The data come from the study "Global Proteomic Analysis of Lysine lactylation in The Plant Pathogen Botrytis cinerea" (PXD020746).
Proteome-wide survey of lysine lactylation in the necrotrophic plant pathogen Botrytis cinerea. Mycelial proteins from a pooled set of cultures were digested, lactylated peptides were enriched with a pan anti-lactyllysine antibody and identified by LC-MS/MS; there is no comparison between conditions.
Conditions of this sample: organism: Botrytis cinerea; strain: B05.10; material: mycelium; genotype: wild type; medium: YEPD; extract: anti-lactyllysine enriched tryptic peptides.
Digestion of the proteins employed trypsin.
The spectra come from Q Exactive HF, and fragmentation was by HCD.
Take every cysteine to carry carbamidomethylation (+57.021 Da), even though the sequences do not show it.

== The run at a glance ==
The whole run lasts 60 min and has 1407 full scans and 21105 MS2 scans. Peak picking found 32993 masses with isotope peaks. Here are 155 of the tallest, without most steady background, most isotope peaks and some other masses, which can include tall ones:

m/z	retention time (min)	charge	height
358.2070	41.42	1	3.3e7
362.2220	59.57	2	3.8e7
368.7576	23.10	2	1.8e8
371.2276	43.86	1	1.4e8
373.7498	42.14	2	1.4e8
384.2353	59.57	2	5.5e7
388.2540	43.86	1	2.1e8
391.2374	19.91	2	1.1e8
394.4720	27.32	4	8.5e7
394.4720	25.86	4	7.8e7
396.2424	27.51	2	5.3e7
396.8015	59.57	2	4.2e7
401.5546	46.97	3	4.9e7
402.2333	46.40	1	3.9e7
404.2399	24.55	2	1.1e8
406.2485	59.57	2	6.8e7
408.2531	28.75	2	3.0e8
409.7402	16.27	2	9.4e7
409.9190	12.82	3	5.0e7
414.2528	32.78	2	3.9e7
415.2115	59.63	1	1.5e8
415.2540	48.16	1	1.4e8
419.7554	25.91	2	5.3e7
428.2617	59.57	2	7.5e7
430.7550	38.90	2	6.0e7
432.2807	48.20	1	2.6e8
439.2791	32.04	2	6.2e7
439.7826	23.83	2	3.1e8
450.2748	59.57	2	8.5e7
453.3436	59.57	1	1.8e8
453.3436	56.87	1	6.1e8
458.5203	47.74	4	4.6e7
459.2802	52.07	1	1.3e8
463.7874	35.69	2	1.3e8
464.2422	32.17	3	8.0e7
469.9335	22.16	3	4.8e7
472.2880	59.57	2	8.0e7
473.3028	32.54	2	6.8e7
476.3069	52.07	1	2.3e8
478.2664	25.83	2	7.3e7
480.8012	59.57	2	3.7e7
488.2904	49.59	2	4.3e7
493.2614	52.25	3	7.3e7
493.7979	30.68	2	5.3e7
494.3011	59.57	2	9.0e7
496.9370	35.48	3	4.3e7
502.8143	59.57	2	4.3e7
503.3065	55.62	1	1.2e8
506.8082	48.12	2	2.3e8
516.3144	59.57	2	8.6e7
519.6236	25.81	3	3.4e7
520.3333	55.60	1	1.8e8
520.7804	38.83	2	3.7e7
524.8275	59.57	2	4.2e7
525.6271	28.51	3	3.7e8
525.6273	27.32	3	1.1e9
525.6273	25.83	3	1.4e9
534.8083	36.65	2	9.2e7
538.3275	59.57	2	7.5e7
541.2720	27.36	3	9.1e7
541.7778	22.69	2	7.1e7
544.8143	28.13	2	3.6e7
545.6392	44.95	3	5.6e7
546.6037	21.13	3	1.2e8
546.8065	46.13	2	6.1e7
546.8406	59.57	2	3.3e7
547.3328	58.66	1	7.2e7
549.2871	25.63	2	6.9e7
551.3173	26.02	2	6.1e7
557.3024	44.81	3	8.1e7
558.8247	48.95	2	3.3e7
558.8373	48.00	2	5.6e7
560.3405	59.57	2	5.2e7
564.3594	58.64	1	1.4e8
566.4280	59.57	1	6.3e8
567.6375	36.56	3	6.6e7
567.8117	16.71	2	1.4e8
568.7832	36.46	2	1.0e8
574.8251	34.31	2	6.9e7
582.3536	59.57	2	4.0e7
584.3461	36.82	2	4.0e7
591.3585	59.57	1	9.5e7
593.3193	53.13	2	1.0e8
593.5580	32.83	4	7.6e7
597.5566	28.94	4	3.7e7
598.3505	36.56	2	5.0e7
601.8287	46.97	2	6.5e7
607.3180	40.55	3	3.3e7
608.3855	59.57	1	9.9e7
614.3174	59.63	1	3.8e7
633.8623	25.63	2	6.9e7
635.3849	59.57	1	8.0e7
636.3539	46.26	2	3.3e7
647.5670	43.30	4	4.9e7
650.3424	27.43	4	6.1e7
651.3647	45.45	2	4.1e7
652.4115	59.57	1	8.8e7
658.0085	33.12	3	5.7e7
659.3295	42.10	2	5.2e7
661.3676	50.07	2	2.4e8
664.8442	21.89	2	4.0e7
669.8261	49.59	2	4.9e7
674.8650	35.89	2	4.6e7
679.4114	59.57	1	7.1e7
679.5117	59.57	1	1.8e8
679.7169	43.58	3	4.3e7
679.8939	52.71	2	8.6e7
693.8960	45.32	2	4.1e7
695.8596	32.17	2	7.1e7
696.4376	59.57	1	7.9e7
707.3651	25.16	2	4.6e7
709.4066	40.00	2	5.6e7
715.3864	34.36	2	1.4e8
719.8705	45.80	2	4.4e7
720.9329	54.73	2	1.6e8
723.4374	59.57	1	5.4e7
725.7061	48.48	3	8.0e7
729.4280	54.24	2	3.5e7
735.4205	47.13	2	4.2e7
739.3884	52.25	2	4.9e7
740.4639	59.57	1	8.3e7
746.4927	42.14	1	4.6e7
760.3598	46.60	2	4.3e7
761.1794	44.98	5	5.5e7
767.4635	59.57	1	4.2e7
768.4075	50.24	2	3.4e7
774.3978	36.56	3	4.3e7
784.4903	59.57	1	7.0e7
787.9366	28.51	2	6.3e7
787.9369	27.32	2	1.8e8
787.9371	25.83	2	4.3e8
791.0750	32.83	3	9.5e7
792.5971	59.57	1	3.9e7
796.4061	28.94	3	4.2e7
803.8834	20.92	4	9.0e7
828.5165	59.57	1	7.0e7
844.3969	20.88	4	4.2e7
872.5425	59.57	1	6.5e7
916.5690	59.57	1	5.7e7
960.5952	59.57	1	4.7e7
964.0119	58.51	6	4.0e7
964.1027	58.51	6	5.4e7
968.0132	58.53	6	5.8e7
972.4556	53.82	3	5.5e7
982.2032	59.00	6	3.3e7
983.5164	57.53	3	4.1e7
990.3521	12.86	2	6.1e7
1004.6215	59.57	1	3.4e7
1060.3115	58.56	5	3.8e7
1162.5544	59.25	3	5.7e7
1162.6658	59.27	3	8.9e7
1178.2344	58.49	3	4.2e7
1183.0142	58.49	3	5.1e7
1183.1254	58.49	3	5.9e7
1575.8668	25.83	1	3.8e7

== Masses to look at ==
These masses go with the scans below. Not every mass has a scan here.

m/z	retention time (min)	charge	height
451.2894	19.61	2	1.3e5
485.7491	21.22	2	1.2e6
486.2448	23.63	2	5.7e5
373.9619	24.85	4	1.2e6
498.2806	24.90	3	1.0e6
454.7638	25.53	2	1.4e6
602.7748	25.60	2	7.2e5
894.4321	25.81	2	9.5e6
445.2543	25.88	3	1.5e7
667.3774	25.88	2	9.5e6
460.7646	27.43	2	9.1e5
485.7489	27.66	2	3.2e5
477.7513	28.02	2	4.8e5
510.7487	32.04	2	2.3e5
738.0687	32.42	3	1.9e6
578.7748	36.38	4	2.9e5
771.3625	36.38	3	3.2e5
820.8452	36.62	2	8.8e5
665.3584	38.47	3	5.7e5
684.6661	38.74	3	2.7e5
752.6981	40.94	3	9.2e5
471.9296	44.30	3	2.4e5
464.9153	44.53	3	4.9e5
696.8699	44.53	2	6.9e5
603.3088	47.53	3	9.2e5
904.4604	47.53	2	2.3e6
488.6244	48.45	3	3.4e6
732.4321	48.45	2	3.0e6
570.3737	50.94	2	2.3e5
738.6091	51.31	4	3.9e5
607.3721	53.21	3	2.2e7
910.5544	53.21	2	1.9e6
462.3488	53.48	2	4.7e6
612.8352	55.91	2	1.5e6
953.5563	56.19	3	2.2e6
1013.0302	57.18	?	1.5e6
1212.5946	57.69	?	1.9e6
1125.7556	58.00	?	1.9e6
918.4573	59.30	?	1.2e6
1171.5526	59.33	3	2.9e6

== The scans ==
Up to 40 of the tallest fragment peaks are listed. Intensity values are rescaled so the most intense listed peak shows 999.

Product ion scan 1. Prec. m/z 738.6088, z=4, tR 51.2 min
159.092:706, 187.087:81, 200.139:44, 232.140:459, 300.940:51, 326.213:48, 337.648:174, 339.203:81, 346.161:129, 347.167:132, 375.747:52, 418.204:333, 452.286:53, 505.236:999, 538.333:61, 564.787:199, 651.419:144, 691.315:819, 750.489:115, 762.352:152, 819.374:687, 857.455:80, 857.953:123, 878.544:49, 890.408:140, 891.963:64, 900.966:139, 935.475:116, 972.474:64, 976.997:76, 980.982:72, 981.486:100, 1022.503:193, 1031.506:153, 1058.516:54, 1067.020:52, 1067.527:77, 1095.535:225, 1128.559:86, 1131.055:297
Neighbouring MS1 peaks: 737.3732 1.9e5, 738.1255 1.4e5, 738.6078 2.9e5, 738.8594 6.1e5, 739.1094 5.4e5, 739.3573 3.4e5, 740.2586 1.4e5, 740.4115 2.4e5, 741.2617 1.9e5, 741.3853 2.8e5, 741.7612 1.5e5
Plausible peptides:
- KAPLQLVQSYFAHTESCTAGAWSADGR	99%
Assigned peaks:
  159.09 imm W
  200.14 b2
  232.14 y2
  326.21 b6++
  337.65 y6-NH3++
  339.20 int PLQ
  346.16 y6++
  347.17 y3
  375.75 b7++
  418.20 y4
  452.29 int PLQL
  505.24 y5
  538.33 b5
  651.42 b6
  691.32 y6
  750.49 b7
  762.35 y7
  819.37 y8
  857.46 b15++
  857.95 b15++ isotope
  878.54 b8
  890.41 y9
  891.96 b16-H2O++
  900.97 b16++
  972.47 b17-NH3++
  980.98 b17++
  981.49 b17++ isotope
  1022.50 b18-H2O++
  1031.51 b18++
  1058.52 b19-NH3++
  1067.02 b19++
  1067.53 b19++ isotope
  1095.54 b20++
  1131.06 b21++

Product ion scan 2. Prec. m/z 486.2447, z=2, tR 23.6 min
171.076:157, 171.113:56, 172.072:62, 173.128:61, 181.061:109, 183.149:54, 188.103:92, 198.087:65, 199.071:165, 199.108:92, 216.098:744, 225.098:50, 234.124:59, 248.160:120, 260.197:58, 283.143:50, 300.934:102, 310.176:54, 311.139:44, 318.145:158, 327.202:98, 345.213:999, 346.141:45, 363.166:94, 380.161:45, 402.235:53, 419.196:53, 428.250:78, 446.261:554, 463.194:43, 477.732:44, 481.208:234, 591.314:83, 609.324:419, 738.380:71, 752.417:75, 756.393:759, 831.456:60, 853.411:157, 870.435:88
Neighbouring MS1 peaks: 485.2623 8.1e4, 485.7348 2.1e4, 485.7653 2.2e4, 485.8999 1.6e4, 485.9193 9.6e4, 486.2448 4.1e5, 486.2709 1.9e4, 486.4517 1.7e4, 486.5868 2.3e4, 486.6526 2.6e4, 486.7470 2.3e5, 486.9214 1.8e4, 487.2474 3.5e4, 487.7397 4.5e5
Plausible peptides:
- TNFYTPTK	99%
Assigned peaks:
  171.11 int TP-CO
  188.10 a2
  198.09 b2-H2O
  199.07 b2-NH3
  199.11 int TP
  216.10 b2
  248.16 y2
  283.14 int FY-CO
  311.14 int FY
  327.20 y3-H2O
  345.21 y3
  346.14 b3-NH3
  363.17 b3
  428.25 y4-H2O
  446.26 y4
  477.73 precursor-NH3++
  591.31 y5-H2O
  609.32 y5
  738.38 y6-H2O
  756.39 y6
  853.41 y7-NH3
  870.44 y7

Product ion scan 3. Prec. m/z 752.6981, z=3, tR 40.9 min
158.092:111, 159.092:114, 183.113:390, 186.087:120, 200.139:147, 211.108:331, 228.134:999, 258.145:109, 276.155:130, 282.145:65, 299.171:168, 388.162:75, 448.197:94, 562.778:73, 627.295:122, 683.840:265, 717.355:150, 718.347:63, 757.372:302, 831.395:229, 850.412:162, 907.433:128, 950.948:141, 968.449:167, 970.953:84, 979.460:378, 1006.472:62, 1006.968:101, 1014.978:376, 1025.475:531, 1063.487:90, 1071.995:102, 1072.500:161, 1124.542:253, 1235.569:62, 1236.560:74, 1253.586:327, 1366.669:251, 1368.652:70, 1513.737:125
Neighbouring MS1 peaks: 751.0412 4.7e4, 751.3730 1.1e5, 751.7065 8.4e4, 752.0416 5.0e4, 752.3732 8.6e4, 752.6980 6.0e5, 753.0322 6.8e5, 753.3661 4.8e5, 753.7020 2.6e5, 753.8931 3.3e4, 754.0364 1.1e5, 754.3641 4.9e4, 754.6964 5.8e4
Plausible peptides:
- LNAGSNWFIEVGHNGNGNVEK	99%
Assigned peaks:
  158.09 int NA-CO
  159.09 imm W
  186.09 int NA
  200.14 a2
  211.11 b2-NH3
  228.13 b2
  258.15 y2-H2O
  276.16 y2
  282.15 b3-NH3
  299.17 b3
  388.16 int SNW
  448.20 int NWF
  562.78 y11++
  627.30 y12++
  683.84 y13++
  717.36 y7
  757.37 y14++
  831.40 y8
  850.41 y15++
  907.43 y16++
  950.95 y17++
  968.45 y9
  970.95 y18-NH3++
  979.46 y18++
  1006.47 y19-NH3++
  1006.97 y19-NH3++ isotope
  1014.98 y19++
  1025.48 y10
  1063.49 y20-NH3++
  1072.00 y20++
  1072.50 y20++ isotope
  1124.54 y11
  1235.57 y12-H2O
  1236.56 y12-NH3
  1253.59 y12
  1366.67 y13
  1513.74 y14

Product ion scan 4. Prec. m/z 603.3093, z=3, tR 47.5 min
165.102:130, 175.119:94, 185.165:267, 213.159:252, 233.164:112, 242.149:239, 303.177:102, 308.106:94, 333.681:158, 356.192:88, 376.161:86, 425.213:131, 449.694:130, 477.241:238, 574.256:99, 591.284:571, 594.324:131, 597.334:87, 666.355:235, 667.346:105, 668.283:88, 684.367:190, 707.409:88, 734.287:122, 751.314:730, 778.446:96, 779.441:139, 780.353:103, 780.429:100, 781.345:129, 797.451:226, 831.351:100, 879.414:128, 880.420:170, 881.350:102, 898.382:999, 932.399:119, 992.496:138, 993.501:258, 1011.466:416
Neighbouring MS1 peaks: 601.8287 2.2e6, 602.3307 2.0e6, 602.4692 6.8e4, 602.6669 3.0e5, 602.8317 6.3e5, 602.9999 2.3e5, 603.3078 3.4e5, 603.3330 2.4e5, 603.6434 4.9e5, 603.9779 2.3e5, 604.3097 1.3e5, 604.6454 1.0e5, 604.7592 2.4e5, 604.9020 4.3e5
Plausible peptides: not identified

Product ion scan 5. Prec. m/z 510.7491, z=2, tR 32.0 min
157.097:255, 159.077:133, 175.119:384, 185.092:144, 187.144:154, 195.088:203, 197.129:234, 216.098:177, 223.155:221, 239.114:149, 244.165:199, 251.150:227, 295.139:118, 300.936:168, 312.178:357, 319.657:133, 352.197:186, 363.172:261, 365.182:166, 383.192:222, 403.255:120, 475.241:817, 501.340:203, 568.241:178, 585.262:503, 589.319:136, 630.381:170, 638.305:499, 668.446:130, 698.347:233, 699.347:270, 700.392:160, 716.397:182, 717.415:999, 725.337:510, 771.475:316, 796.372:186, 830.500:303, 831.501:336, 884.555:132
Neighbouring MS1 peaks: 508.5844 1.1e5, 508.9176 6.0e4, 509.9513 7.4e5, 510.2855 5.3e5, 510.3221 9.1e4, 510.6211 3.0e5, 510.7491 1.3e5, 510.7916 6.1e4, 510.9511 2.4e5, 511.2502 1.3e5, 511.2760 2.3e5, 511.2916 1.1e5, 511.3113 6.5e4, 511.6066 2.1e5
Plausible peptides:
- (-17.03)-QLASYYHR	99%
Assigned peaks:
  175.12 y1
  197.13 a2
  312.18 y2
  319.66 y4++
  363.17 y5++
  365.18 b4-H2O
  383.19 b4
  475.24 y3
  638.31 y4
  725.34 y5
  796.37 y6

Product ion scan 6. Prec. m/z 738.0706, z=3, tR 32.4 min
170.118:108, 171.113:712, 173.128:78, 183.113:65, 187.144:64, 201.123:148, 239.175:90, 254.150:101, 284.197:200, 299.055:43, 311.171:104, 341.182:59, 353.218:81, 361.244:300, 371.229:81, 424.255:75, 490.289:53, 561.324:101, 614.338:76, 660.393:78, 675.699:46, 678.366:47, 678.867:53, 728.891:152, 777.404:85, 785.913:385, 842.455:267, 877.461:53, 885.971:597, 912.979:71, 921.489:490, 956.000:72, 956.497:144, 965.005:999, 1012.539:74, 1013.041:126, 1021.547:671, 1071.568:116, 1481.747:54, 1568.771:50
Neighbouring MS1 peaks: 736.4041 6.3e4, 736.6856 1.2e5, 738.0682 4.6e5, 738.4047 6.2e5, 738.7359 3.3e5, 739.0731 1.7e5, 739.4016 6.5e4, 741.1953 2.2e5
Plausible peptides:
- AVLSASLNTQRPNAEVAEK(+86.04)K	85%
Assigned peaks:
  171.11 b2
  173.13 int LS-CO
  183.11 int LS-H2O
  201.12 int LS
  284.20 b3
  353.22 b4-H2O
  361.24 y2
  371.23 b4
  424.26 b5-H2O
  490.29 y3
  561.32 y4
  614.34 y10++
  660.39 y5
  678.37 y11++
  678.87 y11++ isotope
  728.89 y12++
  777.40 y13-NH3++
  785.91 y13++
  842.46 y14++
  877.46 y15-NH3++
  885.97 y15++
  912.98 y16-NH3++
  921.49 y16++
  956.00 y17-H2O++
  956.50 y8-H2O
  965.01 y17++
  1012.54 y18-H2O++
  1013.04 y18-NH3++
  1021.55 y18++
  1071.57 y9

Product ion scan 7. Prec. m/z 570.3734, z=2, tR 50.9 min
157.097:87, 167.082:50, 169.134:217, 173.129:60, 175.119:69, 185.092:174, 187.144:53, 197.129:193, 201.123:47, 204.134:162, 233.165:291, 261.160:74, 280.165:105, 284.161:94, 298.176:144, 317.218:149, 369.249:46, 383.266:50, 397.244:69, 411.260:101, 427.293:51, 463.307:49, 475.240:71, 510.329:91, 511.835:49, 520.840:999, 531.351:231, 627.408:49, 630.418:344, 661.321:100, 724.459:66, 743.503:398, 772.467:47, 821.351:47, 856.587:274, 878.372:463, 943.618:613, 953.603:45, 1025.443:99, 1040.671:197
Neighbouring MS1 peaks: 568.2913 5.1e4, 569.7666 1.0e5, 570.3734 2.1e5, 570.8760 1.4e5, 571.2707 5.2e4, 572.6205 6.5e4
Plausible peptides:
- VPSLLVK(+86.04)IGK	90%
Assigned peaks:
  157.10 int PS-CO
  167.08 int PS-H2O
  169.13 a2
  173.13 int SL-CO
  185.09 int PS
  197.13 b2
  201.12 int SL
  204.13 y2
  280.17 int PSL-H2O
  284.16 b3
  298.18 int PSL
  317.22 y3
  369.25 a4
  397.24 b4
  411.26 int PSLL
  427.29 int LVK(+86.04)
  463.31 y8-H2O++
  510.33 b5
  511.84 y9-H2O++
  520.84 y9++
  531.35 y4
  630.42 y5
  724.46 int PSLLVK(+86.04)
  743.50 y6
  856.59 y7
  943.62 y8
  1040.67 y9

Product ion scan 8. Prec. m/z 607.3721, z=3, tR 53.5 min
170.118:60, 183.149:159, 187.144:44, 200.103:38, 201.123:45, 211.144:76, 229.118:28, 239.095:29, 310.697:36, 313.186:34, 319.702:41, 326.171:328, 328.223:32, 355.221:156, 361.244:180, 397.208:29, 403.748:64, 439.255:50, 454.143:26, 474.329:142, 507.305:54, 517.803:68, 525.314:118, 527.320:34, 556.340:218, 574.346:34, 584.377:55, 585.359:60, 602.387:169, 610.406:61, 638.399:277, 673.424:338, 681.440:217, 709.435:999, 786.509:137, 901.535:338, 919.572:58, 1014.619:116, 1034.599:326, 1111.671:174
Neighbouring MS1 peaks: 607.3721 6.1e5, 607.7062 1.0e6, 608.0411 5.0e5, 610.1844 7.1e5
Plausible peptides:
- RPGLTLAPLDLAQIK(+86.04)K	90%
Assigned peaks:
  183.15 int PL-CO
  200.10 int AQ
  201.12 int LD-CO
  211.14 int PL
  229.12 int LD
  310.70 b6-H2O++
  313.19 int LAQ
  319.70 b6++
  326.17 int PLD
  328.22 int IK(+86.04)
  355.22 b7++
  361.24 y2
  397.21 int APLD
  403.75 b8++
  439.26 int PLDL
  474.33 y3
  507.31 b5-H2O
  517.80 b10++
  525.31 b5
  527.32 int AQIK(+86.04)
  556.34 y9++
  574.35 b11++
  584.38 y4-H2O
  585.36 y4-NH3
  602.39 y4
  610.41 a6
  638.40 b6
  673.42 y5
  681.44 a7
  709.44 b7
  786.51 y6
  901.54 y7
  919.57 b9
  1014.62 y8
  1034.60 b10
  1111.67 y9

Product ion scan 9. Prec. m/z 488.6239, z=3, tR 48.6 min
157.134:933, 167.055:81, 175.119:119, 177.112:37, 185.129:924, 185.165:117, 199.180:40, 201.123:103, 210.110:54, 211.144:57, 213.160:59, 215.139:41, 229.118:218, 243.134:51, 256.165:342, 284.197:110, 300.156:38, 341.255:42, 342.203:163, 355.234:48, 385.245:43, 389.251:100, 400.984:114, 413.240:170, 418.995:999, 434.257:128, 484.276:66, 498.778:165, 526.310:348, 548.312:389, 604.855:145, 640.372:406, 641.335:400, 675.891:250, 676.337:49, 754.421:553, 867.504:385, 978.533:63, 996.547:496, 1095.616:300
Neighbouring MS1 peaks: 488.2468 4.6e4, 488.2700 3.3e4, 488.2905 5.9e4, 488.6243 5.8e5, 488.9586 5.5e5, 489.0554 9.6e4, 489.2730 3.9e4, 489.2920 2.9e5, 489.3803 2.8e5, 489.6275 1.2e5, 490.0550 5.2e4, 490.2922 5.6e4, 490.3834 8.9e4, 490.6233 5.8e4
Plausible peptides:
- LAAIVEIIDHK(+86.04)R	90%
Assigned peaks:
  157.13 a2
  175.12 y1
  185.13 b2
  185.17 int IV-CO
  201.12 int VE-CO
  213.16 int IV
  215.14 int EI-CO
  229.12 int VE
  243.13 int EI
  256.17 b3
  284.20 int AIV
  342.20 int IVE
  355.23 int AAIV
  389.25 y2
  413.24 int AIVE
  434.26 y6++
  498.78 y7++
  526.31 y3
  548.31 y8++
  604.86 y9++
  640.37 y10++
  641.34 y4
  675.89 y11++
  754.42 y5
  867.50 y6
  978.53 y7-H2O
  996.55 y7
  1095.62 y8

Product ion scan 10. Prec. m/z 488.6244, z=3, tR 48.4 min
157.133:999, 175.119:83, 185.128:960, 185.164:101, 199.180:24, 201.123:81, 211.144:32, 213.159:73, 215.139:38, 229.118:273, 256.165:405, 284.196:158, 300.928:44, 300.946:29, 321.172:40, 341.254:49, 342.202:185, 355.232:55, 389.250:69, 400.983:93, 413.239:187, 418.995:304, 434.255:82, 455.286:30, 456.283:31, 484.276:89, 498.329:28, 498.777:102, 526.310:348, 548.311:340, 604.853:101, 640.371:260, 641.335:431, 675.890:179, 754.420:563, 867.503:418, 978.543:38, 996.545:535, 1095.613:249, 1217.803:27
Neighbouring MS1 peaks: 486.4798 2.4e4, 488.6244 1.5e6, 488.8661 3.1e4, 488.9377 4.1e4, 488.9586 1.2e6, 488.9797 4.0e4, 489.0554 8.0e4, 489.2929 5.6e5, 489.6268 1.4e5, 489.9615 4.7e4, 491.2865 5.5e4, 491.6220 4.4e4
Same precursor as scan 9 and at about the same time. The peaks in common include scan 9's y6++, y7, y7++, y8, y8++, y9++, y10++ and y11++.
Plausible peptides:
- LAAIVEIIDHK(+86.04)R	90%
Assigned peaks:
  157.13 a2
  175.12 y1
  185.13 b2
  185.16 int IV-CO
  201.12 int VE-CO
  213.16 int IV
  229.12 int VE
  256.17 b3
  284.20 int AIV
  321.17 y4++
  342.20 int IVE
  355.23 int AAIV
  389.25 y2
  413.24 int AIVE
  434.26 y6++
  455.29 int IVEI
  498.78 y7++
  526.31 y3
  548.31 y8++
  604.85 y9++
  640.37 y10++
  641.34 y4
  675.89 y11++
  754.42 y5
  867.50 y6
  978.54 y7-H2O
  996.55 y7
  1095.61 y8

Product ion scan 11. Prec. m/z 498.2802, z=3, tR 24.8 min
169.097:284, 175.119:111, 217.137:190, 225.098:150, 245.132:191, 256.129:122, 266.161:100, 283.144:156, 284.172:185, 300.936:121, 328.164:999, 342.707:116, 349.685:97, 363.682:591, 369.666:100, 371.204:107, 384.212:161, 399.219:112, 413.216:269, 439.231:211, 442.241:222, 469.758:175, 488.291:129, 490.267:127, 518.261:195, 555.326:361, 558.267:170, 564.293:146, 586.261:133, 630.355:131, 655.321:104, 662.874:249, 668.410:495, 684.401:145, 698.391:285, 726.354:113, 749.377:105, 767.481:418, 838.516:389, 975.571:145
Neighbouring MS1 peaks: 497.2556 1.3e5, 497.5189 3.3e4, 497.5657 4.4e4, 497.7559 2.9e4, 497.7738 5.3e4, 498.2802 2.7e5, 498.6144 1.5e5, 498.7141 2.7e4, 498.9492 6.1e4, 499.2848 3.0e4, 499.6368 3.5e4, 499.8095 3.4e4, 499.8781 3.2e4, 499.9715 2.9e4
Plausible peptides:
- PASVYHAVLLASHK	99%
Assigned peaks:
  169.10 b2
  225.10 int SH
  256.13 b3
  266.16 y2-H2O
  284.17 y2
  328.16 b6++
  363.68 b7++
  371.20 y3
  413.22 b8++
  442.24 y4
  469.76 b9++
  488.29 y9++
  490.27 a5
  518.26 b5
  555.33 y5
  655.32 b6
  662.87 y12++
  668.41 y6
  698.39 y13++
  726.35 b7
  767.48 y7
  838.52 y8
  975.57 y9

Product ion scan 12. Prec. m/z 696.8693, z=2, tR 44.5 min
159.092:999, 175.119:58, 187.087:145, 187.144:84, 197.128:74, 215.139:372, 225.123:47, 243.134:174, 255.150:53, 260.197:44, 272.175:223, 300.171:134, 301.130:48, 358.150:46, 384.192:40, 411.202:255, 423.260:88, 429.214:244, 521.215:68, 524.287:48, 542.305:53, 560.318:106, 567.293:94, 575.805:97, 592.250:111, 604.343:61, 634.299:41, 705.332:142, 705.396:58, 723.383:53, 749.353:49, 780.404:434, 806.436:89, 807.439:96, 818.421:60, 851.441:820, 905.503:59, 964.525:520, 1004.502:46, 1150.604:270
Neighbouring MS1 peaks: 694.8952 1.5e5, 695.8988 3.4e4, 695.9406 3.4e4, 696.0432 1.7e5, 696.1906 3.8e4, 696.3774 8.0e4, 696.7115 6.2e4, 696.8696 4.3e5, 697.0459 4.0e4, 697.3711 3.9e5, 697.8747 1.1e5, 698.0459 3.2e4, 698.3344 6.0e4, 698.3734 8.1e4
Plausible peptides:
- ELWLAGYHYIK	99%
Assigned peaks:
  159.09 imm W
  215.14 a2
  225.12 b2-H2O
  243.13 b2
  260.20 y2
  272.18 int LW-CO
  300.17 int LW
  301.13 int YH
  358.15 int GYH
  411.20 b3-H2O
  423.26 y3
  429.21 b3
  521.22 int GYHY
  524.29 b4-H2O
  542.31 y4-H2O
  560.32 y4
  567.29 y9-NH3++
  575.81 y9++
  723.38 y5
  780.40 y6
  851.44 y7
  964.53 y8
  1150.60 y9

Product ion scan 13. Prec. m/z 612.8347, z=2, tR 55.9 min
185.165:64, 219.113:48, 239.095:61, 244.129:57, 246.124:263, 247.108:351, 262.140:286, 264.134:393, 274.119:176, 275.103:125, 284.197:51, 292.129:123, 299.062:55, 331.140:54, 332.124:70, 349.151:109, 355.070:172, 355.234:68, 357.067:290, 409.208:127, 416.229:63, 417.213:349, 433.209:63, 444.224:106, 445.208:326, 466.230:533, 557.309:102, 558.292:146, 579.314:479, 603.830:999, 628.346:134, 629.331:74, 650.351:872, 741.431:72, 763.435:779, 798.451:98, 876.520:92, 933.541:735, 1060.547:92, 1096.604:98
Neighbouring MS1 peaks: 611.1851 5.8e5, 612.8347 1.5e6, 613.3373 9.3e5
Plausible peptides:
- QYGLLALGFDK	99%
Assigned peaks:
  244.13 y2-H2O
  262.14 y2
  264.13 a2
  274.12 b2-H2O
  275.10 b2-NH3
  284.20 int GLL
  292.13 b2
  331.14 b3-H2O
  332.12 b3-NH3
  349.15 b3
  355.23 int GLLA
  409.21 y3
  433.21 int LGFD
  444.22 b4-H2O
  445.21 b4-NH3
  466.23 y4
  557.31 b5-H2O
  558.29 b5-NH3
  579.31 y5
  603.83 precursor-H2O++
  628.35 b6-H2O
  629.33 b6-NH3
  650.35 y6
  741.43 b7-H2O
  763.44 y7
  798.45 b8-H2O
  876.52 y8
  933.54 y9
  1060.55 b10-H2O
  1096.60 y10

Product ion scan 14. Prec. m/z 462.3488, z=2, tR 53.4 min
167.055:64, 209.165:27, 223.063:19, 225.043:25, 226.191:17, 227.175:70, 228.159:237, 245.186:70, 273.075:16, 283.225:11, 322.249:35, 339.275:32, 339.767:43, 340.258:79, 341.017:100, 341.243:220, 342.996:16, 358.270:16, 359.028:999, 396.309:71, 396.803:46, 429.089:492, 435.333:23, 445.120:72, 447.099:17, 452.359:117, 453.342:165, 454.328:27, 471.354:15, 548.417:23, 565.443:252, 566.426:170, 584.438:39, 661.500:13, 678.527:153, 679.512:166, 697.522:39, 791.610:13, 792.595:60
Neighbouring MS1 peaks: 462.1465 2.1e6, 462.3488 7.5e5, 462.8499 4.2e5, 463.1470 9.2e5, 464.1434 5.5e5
Plausible peptides: no peptide assigned

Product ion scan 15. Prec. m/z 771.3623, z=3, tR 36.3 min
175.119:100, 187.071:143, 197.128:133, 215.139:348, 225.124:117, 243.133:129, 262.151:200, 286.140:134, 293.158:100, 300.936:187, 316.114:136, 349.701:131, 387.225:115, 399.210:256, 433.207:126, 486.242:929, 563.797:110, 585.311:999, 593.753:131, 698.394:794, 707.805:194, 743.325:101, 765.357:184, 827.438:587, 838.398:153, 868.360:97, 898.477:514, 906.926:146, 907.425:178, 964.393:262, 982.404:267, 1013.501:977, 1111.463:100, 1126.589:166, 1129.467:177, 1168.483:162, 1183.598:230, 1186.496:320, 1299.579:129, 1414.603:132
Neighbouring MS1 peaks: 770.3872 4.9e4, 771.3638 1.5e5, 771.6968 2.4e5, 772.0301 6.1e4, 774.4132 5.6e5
Plausible peptides:
- EIEQHCANFGLDAELVSHSR	99%
Assigned peaks:
  175.12 y1
  187.07 int DA
  215.14 a2
  225.12 b2-H2O
  243.13 b2
  262.15 y2
  286.14 int GLD
  293.16 y5++
  316.11 int DAE
  349.70 y6++
  399.21 y3
  433.21 int FGLD
  486.24 y4
  563.80 y10++
  585.31 y5
  593.75 b10++
  698.39 y6
  707.81 b12++
  743.33 b13++
  765.36 precursor-H2O+++
  827.44 y7
  838.40 y15++
  868.36 b7
  898.48 y8
  906.93 y16++
  907.43 y16++ isotope
  964.39 b8-H2O
  982.40 b8
  1013.50 y9
  1111.46 b9-H2O
  1126.59 y10
  1129.47 b9
  1168.48 b10-H2O
  1183.60 y11
  1186.50 b10
  1299.58 b11
  1414.60 b12

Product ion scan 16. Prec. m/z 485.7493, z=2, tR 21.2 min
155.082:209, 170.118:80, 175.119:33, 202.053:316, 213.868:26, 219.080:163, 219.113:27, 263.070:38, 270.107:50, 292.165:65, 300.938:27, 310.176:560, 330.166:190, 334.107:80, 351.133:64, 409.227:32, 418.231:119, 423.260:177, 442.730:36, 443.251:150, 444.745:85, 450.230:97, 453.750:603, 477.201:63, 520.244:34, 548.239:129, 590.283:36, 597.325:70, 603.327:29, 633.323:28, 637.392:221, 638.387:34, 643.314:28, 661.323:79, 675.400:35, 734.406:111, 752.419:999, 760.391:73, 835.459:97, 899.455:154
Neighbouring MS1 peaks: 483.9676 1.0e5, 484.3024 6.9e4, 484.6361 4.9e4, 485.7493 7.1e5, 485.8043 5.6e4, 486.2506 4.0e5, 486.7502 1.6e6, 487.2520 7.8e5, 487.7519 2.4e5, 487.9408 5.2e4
Plausible peptides:
- AM(+15.99)DK(+86.04)IYK	90%
Assigned peaks:
  155.08 b2-CH4SO
  219.08 b2
  263.07 int M(+15.99)D
  270.11 b3-CH4SO
  292.17 y2-H2O
  310.18 y2
  330.17 int DK(+86.04)
  334.11 b3
  418.23 y6-CH4SO++
  423.26 y3
  443.25 int DK(+86.04)I
  450.23 y6++
  453.75 precursor-CH4SO++
  477.20 int M(+15.99)DK(+86.04)
  520.24 a4
  548.24 b4
  590.28 int M(+15.99)DK(+86.04)I
  597.33 b5-CH4SO
  633.32 a5
  637.39 y4
  643.31 b5-H2O
  661.32 b5
  734.41 y5-H2O
  752.42 y5
  760.39 b6-CH4SO
  835.46 y6-CH4SO
  899.46 y6

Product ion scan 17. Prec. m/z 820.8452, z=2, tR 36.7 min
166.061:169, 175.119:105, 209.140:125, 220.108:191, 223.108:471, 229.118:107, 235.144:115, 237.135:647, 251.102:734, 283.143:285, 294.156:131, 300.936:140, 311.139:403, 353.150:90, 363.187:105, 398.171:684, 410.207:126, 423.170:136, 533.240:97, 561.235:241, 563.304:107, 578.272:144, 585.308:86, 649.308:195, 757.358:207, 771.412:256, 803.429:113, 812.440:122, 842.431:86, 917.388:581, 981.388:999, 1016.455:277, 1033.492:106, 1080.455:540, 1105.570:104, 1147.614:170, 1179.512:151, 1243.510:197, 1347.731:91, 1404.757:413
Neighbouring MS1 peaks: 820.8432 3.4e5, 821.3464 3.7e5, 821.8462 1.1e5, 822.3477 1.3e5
Plausible peptides:
- SYFYVCGDAANM(+15.99)AR	99%
Assigned peaks:
  175.12 y1
  223.11 a2
  251.10 b2
  283.14 int YF-CO
  311.14 int YF
  398.17 b3
  410.21 int FYV
  423.17 int YVC
  533.24 a4
  561.24 b4
  578.27 y5
  585.31 y6-CH4SO
  649.31 y6
  757.36 y8-CH4SO
  917.39 y9-CH4SO
  981.39 y9
  1016.46 y10-CH4SO
  1080.46 y10
  1243.51 y11

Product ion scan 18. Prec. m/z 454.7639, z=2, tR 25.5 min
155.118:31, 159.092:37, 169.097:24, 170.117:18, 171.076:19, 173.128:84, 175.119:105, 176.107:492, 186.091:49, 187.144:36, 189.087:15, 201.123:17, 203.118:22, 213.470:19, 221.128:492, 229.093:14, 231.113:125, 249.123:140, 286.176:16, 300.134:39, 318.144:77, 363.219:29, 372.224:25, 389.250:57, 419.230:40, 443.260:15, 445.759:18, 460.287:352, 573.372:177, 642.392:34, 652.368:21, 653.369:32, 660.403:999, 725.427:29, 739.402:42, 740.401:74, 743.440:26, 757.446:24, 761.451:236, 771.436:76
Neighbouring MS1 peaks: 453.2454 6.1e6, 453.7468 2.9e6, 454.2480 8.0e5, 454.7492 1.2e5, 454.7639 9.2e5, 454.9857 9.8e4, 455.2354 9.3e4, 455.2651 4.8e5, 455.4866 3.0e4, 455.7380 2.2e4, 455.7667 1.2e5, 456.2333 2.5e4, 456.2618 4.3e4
Plausible peptides:
- FTSIAK(+86.04)R	90%
Assigned peaks:
  171.08 int TS-H2O
  173.13 int SI-CO
  175.12 y1
  189.09 int TS
  201.12 int SI
  221.13 a2
  231.11 b2-H2O
  249.12 b2
  286.18 int AK(+86.04)
  318.14 b3-H2O
  372.22 y2-NH3
  389.25 y2
  443.26 y3-NH3
  445.76 precursor-H2O++
  460.29 y3
  573.37 y4
  642.39 y5-H2O
  660.40 y5
  743.44 y6-H2O
  761.45 y6

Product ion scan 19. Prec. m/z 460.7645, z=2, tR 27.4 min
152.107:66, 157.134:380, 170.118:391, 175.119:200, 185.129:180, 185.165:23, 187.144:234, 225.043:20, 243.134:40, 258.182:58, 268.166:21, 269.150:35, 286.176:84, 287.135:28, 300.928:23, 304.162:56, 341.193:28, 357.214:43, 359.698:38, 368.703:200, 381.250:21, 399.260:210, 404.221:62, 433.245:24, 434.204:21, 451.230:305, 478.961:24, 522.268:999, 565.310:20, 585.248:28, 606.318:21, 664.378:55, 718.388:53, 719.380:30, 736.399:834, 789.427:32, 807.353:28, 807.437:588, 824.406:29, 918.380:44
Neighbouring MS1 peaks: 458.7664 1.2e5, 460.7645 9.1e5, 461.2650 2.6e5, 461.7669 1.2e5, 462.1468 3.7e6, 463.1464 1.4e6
Plausible peptides:
- LAK(+86.04)AFER	90%
Assigned peaks:
  157.13 a2
  175.12 y1
  185.13 b2
  258.18 int AK(+86.04)-CO
  286.18 int AK(+86.04)
  287.14 y2-NH3
  304.16 y2
  357.21 int AK(+86.04)A
  359.70 y5-H2O++
  368.70 y5++
  381.25 b3-H2O
  399.26 b3
  404.22 y6++
  433.25 int K(+86.04)AF
  434.20 y3-NH3
  451.23 y3
  522.27 y4
  718.39 y5-H2O
  736.40 y5
  789.43 y6-H2O
  807.44 y6

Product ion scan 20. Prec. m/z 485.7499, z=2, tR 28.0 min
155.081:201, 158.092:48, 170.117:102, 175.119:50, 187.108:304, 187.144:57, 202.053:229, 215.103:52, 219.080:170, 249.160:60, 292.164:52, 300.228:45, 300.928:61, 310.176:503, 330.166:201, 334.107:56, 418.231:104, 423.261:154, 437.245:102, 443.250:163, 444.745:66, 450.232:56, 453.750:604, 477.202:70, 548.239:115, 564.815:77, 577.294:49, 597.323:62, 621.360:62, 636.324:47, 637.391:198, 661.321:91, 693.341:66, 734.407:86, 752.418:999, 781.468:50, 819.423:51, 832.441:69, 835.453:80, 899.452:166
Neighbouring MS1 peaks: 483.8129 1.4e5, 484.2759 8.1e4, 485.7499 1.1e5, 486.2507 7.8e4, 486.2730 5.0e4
Same precursor as scan 16, but 7 min later. The peaks in common include that scan's b4, b5, y2, y3, y4, y5, y6 and y6++.
Plausible peptides:
- AM(+15.99)DK(+86.04)IYK	90%
Assigned peaks:
  155.08 b2-CH4SO
  219.08 b2
  292.16 y2-H2O
  310.18 y2
  330.17 int DK(+86.04)
  334.11 b3
  418.23 y6-CH4SO++
  423.26 y3
  443.25 int DK(+86.04)I
  450.23 y6++
  453.75 precursor-CH4SO++
  477.20 int M(+15.99)DK(+86.04)
  548.24 b4
  597.32 b5-CH4SO
  637.39 y4
  661.32 b5
  734.41 y5-H2O
  752.42 y5
  835.45 y6-CH4SO
  899.45 y6

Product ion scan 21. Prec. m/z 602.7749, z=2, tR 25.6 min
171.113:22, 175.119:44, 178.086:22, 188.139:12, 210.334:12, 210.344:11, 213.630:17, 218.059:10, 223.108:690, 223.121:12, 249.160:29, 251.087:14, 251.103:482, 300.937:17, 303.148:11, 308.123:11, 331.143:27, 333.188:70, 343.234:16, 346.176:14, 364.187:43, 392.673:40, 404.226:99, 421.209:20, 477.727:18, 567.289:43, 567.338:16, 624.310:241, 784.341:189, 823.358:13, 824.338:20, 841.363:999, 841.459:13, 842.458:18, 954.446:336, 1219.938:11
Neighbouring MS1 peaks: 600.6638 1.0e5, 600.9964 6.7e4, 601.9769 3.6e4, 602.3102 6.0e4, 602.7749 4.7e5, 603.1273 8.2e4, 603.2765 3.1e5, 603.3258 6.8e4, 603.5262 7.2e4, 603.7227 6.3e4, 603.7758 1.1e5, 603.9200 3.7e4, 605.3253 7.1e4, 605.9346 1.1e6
Plausible peptides:
- SYIGCGYAGTR	99%
Assigned peaks:
  171.11 int IG
  175.12 y1
  218.06 int GC
  223.11 a2
  251.10 b2
  331.14 int IGC
  333.19 y3
  346.18 b3-H2O
  364.19 b3
  392.67 y7++
  404.23 y4
  421.21 b4
  477.73 y9++
  567.29 y5
  624.31 y6
  784.34 y7
  823.36 y8-H2O
  824.34 y8-NH3
  841.36 y8
  954.45 y9

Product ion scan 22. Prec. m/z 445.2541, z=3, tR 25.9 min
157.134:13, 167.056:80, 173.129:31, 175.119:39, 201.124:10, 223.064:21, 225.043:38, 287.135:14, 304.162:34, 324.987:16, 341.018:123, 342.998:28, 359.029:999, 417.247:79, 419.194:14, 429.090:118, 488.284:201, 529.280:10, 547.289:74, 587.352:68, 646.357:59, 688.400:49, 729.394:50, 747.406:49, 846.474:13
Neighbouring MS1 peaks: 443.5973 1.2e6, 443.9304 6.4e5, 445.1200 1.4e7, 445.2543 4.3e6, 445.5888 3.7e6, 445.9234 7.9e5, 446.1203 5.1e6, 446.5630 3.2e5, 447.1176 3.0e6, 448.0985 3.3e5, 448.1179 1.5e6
Plausible peptides:
- KPYSAVTVAIER	99%
Assigned peaks:
  175.12 y1
  287.14 y2-NH3
  304.16 y2
  417.25 y3
  419.19 int PYSA
  488.28 y4
  529.28 b5-H2O
  547.29 b5
  587.35 y5
  646.36 b6
  688.40 y6
  729.39 b7-H2O
  747.41 b7
  846.47 b8

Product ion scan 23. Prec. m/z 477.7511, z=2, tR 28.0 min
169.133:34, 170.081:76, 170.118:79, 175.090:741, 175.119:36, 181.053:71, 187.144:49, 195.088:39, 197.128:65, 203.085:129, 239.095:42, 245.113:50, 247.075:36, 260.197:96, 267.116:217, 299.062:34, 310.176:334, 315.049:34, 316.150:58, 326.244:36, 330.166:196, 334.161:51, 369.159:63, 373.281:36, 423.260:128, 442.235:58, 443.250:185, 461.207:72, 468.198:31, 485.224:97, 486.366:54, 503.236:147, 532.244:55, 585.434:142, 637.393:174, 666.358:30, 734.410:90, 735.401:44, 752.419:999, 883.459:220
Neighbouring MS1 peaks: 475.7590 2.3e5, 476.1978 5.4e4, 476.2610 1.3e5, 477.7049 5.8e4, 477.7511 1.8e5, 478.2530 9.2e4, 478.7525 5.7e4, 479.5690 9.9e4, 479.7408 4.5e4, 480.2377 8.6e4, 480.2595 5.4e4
Against scan 16, this peptide measures about 16.00 Da lighter. Recurring here: scan 16's y2, y3, y4 and y5. Moved by the same mass, divided by the ion's charge: scan 16's b2 to 203.09, b4 to 532.24, y6 to 883.46, y6++ to 442.24.
Plausible peptides:
- AMDK(+86.04)IYK	90%
Assigned peaks:
  175.09 a2
  203.09 b2
  247.08 int MD
  310.18 y2
  330.17 int DK(+86.04)
  423.26 y3
  442.24 y6++
  443.25 int DK(+86.04)I
  461.21 int MDK(+86.04)
  532.24 b4
  637.39 y4
  734.41 y5-H2O
  752.42 y5
  883.46 y6

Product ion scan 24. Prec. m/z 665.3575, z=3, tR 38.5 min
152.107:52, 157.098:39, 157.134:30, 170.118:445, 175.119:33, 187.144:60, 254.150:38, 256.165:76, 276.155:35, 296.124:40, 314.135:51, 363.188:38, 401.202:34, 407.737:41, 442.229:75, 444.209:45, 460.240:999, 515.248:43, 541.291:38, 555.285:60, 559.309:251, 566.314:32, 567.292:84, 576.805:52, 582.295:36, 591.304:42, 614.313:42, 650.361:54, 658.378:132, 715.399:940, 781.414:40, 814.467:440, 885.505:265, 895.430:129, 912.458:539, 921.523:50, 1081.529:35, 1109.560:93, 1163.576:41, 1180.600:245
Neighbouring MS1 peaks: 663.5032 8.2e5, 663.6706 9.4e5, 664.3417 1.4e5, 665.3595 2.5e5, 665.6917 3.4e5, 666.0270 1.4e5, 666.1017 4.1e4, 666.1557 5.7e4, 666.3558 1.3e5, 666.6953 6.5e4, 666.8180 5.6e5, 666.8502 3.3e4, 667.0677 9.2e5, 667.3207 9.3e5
Plausible peptides:
- KYAGFVNDK(+86.04)AVGVVPSEK	90%
Assigned peaks:
  157.10 int VG
  256.17 int VGV
  276.16 y2
  296.12 int PSE-H2O
  314.14 int PSE
  363.19 y3
  401.20 int DK(+86.04)A
  407.74 y8++
  442.23 y4-H2O
  444.21 int NDK(+86.04)
  460.24 y4
  515.25 int NDK(+86.04)A
  555.29 b9++
  559.31 y5
  567.29 b5
  582.30 b10-NH3++
  658.38 y6
  715.40 y7
  814.47 y8
  885.51 y9
  895.43 b8
  1109.56 b9
  1163.58 b10-NH3
  1180.60 b10

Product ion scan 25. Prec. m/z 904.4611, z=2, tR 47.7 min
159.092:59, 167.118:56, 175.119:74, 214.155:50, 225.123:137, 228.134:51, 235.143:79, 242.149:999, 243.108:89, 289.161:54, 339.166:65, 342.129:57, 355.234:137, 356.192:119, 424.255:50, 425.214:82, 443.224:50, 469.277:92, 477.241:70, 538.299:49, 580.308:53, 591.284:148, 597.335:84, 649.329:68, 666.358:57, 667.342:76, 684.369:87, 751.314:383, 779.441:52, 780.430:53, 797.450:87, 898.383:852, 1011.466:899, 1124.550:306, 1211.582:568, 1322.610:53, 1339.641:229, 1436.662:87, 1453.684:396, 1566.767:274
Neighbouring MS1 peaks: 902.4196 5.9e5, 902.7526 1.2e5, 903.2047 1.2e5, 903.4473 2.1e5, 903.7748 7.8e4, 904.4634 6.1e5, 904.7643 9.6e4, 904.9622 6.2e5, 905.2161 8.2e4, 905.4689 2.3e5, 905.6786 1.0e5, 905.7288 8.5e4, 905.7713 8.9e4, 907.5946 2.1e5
Plausible peptides: not identified

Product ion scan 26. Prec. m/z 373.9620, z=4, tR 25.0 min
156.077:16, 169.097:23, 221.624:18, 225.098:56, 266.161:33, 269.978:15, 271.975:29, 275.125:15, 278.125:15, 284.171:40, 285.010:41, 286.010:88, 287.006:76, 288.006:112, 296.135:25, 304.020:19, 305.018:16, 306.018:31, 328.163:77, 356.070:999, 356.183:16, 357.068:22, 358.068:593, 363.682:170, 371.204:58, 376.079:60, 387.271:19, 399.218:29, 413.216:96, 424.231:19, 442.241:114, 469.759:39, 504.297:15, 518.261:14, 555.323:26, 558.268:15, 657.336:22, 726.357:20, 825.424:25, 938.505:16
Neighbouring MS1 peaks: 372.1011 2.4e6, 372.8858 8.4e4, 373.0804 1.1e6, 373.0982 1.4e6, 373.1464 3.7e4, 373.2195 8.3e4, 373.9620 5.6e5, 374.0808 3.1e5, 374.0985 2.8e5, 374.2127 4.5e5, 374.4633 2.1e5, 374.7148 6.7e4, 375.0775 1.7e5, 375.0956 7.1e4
Same neutral mass as scan 11, in a different charge state and at about the same time. Recurring here: that scan's b7, b7++, b8++, b9++, y2, y3, y4 and y5.
Plausible peptides:
- PASVYHAVLLASHK	99%
Assigned peaks:
  169.10 b2
  221.62 y4++
  266.16 y2-H2O
  278.13 int ASH-H2O
  284.17 y2
  296.14 int ASH
  328.16 b6++
  363.68 b7++
  371.20 y3
  413.22 b8++
  424.23 y4-H2O
  442.24 y4
  469.76 b9++
  518.26 b5
  555.32 y5
  726.36 b7
  825.42 b8
  938.51 b9

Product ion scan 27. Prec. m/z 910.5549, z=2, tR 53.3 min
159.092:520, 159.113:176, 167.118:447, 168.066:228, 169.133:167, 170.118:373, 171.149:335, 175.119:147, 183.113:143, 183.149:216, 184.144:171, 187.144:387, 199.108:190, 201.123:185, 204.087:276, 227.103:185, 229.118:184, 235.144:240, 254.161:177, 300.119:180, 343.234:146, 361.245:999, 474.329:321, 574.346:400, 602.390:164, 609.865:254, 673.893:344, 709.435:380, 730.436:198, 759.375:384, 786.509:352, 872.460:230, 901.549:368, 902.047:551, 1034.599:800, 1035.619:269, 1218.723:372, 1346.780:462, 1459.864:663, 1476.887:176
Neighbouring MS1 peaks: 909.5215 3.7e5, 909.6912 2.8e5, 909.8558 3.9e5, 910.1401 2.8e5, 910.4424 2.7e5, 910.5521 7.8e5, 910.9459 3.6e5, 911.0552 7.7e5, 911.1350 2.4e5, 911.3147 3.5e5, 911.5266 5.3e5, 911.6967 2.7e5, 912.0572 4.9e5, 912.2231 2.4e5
Same neutral mass as scan 8, at another charge and at about the same time. A modification may sit on another residue here, which would move the fragments between the two sites. Recurring here: that scan's b7, b10, b11++, y2, y3, y4 and y6.
Plausible peptides:
- RPGLTLAPLDLAQIKK(+86.04)	50%
- RPGLTLAPLDLAQIK(+86.04)K	40%
Assigned peaks (top candidate):
  201.12 int LD-CO
  229.12 int LD
  254.16 b2
  343.23 y2-H2O
  361.25 y2
  474.33 y3
  574.35 b11++
  602.39 y4
  609.87 b12++
  673.89 b13++
  709.44 b7
  730.44 b14++
  786.51 y6
  902.05 precursor-NH3++
  1034.60 b10
  1218.72 b12
  1346.78 b13
  1459.86 b14

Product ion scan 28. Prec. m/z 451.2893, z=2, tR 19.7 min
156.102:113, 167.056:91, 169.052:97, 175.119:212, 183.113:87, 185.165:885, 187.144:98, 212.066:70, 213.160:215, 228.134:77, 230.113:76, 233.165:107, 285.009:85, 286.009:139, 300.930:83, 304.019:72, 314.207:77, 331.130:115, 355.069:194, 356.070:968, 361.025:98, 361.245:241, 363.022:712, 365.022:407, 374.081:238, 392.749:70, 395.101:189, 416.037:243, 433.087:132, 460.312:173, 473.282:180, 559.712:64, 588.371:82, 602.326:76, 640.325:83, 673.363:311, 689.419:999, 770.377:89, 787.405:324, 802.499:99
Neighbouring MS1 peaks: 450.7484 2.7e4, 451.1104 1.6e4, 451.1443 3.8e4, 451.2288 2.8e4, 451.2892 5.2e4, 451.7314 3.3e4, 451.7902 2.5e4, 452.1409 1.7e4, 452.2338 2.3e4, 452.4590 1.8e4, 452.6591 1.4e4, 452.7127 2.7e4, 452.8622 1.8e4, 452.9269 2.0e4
Plausible peptides:
- VITQVK(+86.04)K	85%
- VITQVKK(+86.04)	5%
Assigned peaks (top candidate):
  185.17 a2
  213.16 b2
  314.21 b3
  361.25 y2
  392.75 y6-H2O++
  460.31 y3
  588.37 y4
  689.42 y5
  802.50 y6

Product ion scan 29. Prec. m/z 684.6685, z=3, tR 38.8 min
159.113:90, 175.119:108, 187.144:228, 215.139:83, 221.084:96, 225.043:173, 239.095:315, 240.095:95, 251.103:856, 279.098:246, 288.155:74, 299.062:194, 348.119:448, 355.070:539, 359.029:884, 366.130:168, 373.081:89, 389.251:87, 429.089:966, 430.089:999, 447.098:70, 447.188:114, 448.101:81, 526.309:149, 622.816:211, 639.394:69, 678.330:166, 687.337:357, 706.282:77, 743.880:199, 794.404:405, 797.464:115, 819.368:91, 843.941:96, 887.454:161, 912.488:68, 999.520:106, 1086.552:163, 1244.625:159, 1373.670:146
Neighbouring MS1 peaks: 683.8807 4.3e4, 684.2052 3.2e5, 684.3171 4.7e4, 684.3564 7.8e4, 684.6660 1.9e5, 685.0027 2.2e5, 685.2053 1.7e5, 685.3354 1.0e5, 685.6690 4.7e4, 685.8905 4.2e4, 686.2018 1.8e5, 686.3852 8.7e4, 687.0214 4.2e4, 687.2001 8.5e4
Plausible peptides:
- DYSVTIEGTSSDSALHK(+86.04)R	90%
Assigned peaks:
  175.12 y1
  187.14 int TI-CO
  215.14 int TI
  251.10 a2
  279.10 b2
  288.16 int SVT
  348.12 b3-H2O
  366.13 b3
  389.25 y2
  447.19 b4-H2O
  526.31 y3
  622.82 y11++
  639.39 y4
  678.33 y12-H2O++
  687.34 y12++
  743.88 y13++
  794.40 y14++
  797.46 y6
  843.94 y15++
  887.45 y16++
  912.49 y7
  999.52 y8
  1086.55 y9
  1244.63 y11
  1373.67 y12

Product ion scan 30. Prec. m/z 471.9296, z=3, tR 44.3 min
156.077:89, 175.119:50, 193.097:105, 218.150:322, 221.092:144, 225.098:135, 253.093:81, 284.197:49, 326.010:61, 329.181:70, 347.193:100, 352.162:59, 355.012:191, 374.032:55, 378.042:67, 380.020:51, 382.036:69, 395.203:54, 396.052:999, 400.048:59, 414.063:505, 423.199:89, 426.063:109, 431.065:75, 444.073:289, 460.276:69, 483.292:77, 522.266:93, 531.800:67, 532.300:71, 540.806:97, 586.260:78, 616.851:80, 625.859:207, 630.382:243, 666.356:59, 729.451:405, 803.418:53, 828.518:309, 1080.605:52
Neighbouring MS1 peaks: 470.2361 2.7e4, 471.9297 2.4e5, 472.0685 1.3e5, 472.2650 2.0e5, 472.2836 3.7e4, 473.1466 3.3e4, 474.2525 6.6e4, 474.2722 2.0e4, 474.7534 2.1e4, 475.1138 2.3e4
Plausible peptides:
- YGLN(+0.98)HVVGLIEAK	99%
Assigned peaks:
  193.10 a2
  218.15 y2
  221.09 b2
  225.10 int N(+0.98)H-CO
  253.09 int N(+0.98)H
  284.20 int GLI
  329.18 y3-H2O
  347.19 y3
  352.16 int N(+0.98)HV
  423.20 int GLN(+0.98)H
  460.28 y4
  483.29 y9++
  531.80 y10-H2O++
  532.30 y10-H2O++ isotope
  540.81 y10++
  586.26 b5
  616.85 y12-H2O++
  625.86 y12++
  630.38 y6
  729.45 y7
  828.52 y8
  1080.61 y10

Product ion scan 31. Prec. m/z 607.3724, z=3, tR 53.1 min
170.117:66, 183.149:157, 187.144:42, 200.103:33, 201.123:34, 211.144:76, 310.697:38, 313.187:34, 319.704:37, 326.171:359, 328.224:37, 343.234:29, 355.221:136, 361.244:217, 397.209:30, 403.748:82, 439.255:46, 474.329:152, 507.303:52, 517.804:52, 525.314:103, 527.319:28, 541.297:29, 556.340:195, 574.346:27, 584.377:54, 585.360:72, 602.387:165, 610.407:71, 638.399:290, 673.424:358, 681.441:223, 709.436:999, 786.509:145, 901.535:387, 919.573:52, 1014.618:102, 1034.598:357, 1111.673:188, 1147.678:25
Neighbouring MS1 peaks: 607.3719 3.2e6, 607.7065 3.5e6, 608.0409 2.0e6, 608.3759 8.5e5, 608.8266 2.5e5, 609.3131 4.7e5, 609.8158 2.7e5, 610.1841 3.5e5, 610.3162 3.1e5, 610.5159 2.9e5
Same precursor as scan 8 and at about the same time. The peaks in common include that scan's y3, y4, y5, y6, y7, y8, y9 and y9++.
Plausible peptides:
- RPGLTLAPLDLAQIK(+86.04)K	90%
Assigned peaks:
  183.15 int PL-CO
  200.10 int AQ
  211.14 int PL
  310.70 b6-H2O++
  313.19 int LAQ
  319.70 b6++
  326.17 int PLD
  328.22 int IK(+86.04)
  343.23 y2-H2O
  355.22 b7++
  361.24 y2
  397.21 int APLD
  403.75 b8++
  439.26 int PLDL
  474.33 y3
  507.30 b5-H2O
  517.80 b10++
  525.31 b5
  527.32 int AQIK(+86.04)
  556.34 y9++
  574.35 b11++
  584.38 y4-H2O
  585.36 y4-NH3
  602.39 y4
  610.41 a6
  638.40 b6
  673.42 y5
  681.44 a7
  709.44 b7
  786.51 y6
  901.54 y7
  919.57 b9
  1014.62 y8
  1034.60 b10
  1111.67 y9
  1147.68 b11

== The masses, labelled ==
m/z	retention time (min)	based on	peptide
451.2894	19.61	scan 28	VITQVK(+86.04)K (site uncertain)
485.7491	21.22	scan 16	AM(+15.99)DK(+86.04)IYK
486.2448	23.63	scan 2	TNFYTPTK
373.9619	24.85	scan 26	PASVYHAVLLASHK
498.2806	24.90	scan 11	PASVYHAVLLASHK
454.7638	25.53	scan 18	FTSIAK(+86.04)R
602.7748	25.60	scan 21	SYIGCGYAGTR
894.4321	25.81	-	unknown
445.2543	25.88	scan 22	KPYSAVTVAIER
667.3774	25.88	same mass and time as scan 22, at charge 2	KPYSAVTVAIER
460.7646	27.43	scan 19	LAK(+86.04)AFER
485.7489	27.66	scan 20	AM(+15.99)DK(+86.04)IYK
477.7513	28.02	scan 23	AMDK(+86.04)IYK
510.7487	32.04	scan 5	(-17.03)-QLASYYHR
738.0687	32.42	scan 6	AVLSASLNTQRPNAEVAEK(+86.04)K
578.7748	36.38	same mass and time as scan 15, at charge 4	EIEQHCANFGLDAELVSHSR
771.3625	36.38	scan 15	EIEQHCANFGLDAELVSHSR
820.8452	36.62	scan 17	SYFYVCGDAANM(+15.99)AR
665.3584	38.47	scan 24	KYAGFVNDK(+86.04)AVGVVPSEK
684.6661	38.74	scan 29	DYSVTIEGTSSDSALHK(+86.04)R
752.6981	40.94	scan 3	LNAGSNWFIEVGHNGNGNVEK
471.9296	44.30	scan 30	YGLN(+0.98)HVVGLIEAK
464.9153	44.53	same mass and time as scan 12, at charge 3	ELWLAGYHYIK
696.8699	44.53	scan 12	ELWLAGYHYIK
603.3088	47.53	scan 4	unknown
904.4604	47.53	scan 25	unknown
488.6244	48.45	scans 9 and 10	LAAIVEIIDHK(+86.04)R
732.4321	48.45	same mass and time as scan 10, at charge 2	LAAIVEIIDHK(+86.04)R
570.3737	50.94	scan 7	VPSLLVK(+86.04)IGK
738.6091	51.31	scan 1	KAPLQLVQSYFAHTESCTAGAWSADGR
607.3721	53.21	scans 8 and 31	RPGLTLAPLDLAQIK(+86.04)K
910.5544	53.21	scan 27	RPGLTLAPLDLAQIKK(+86.04) (site uncertain)
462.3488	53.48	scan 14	unknown
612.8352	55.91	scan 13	QYGLLALGFDK
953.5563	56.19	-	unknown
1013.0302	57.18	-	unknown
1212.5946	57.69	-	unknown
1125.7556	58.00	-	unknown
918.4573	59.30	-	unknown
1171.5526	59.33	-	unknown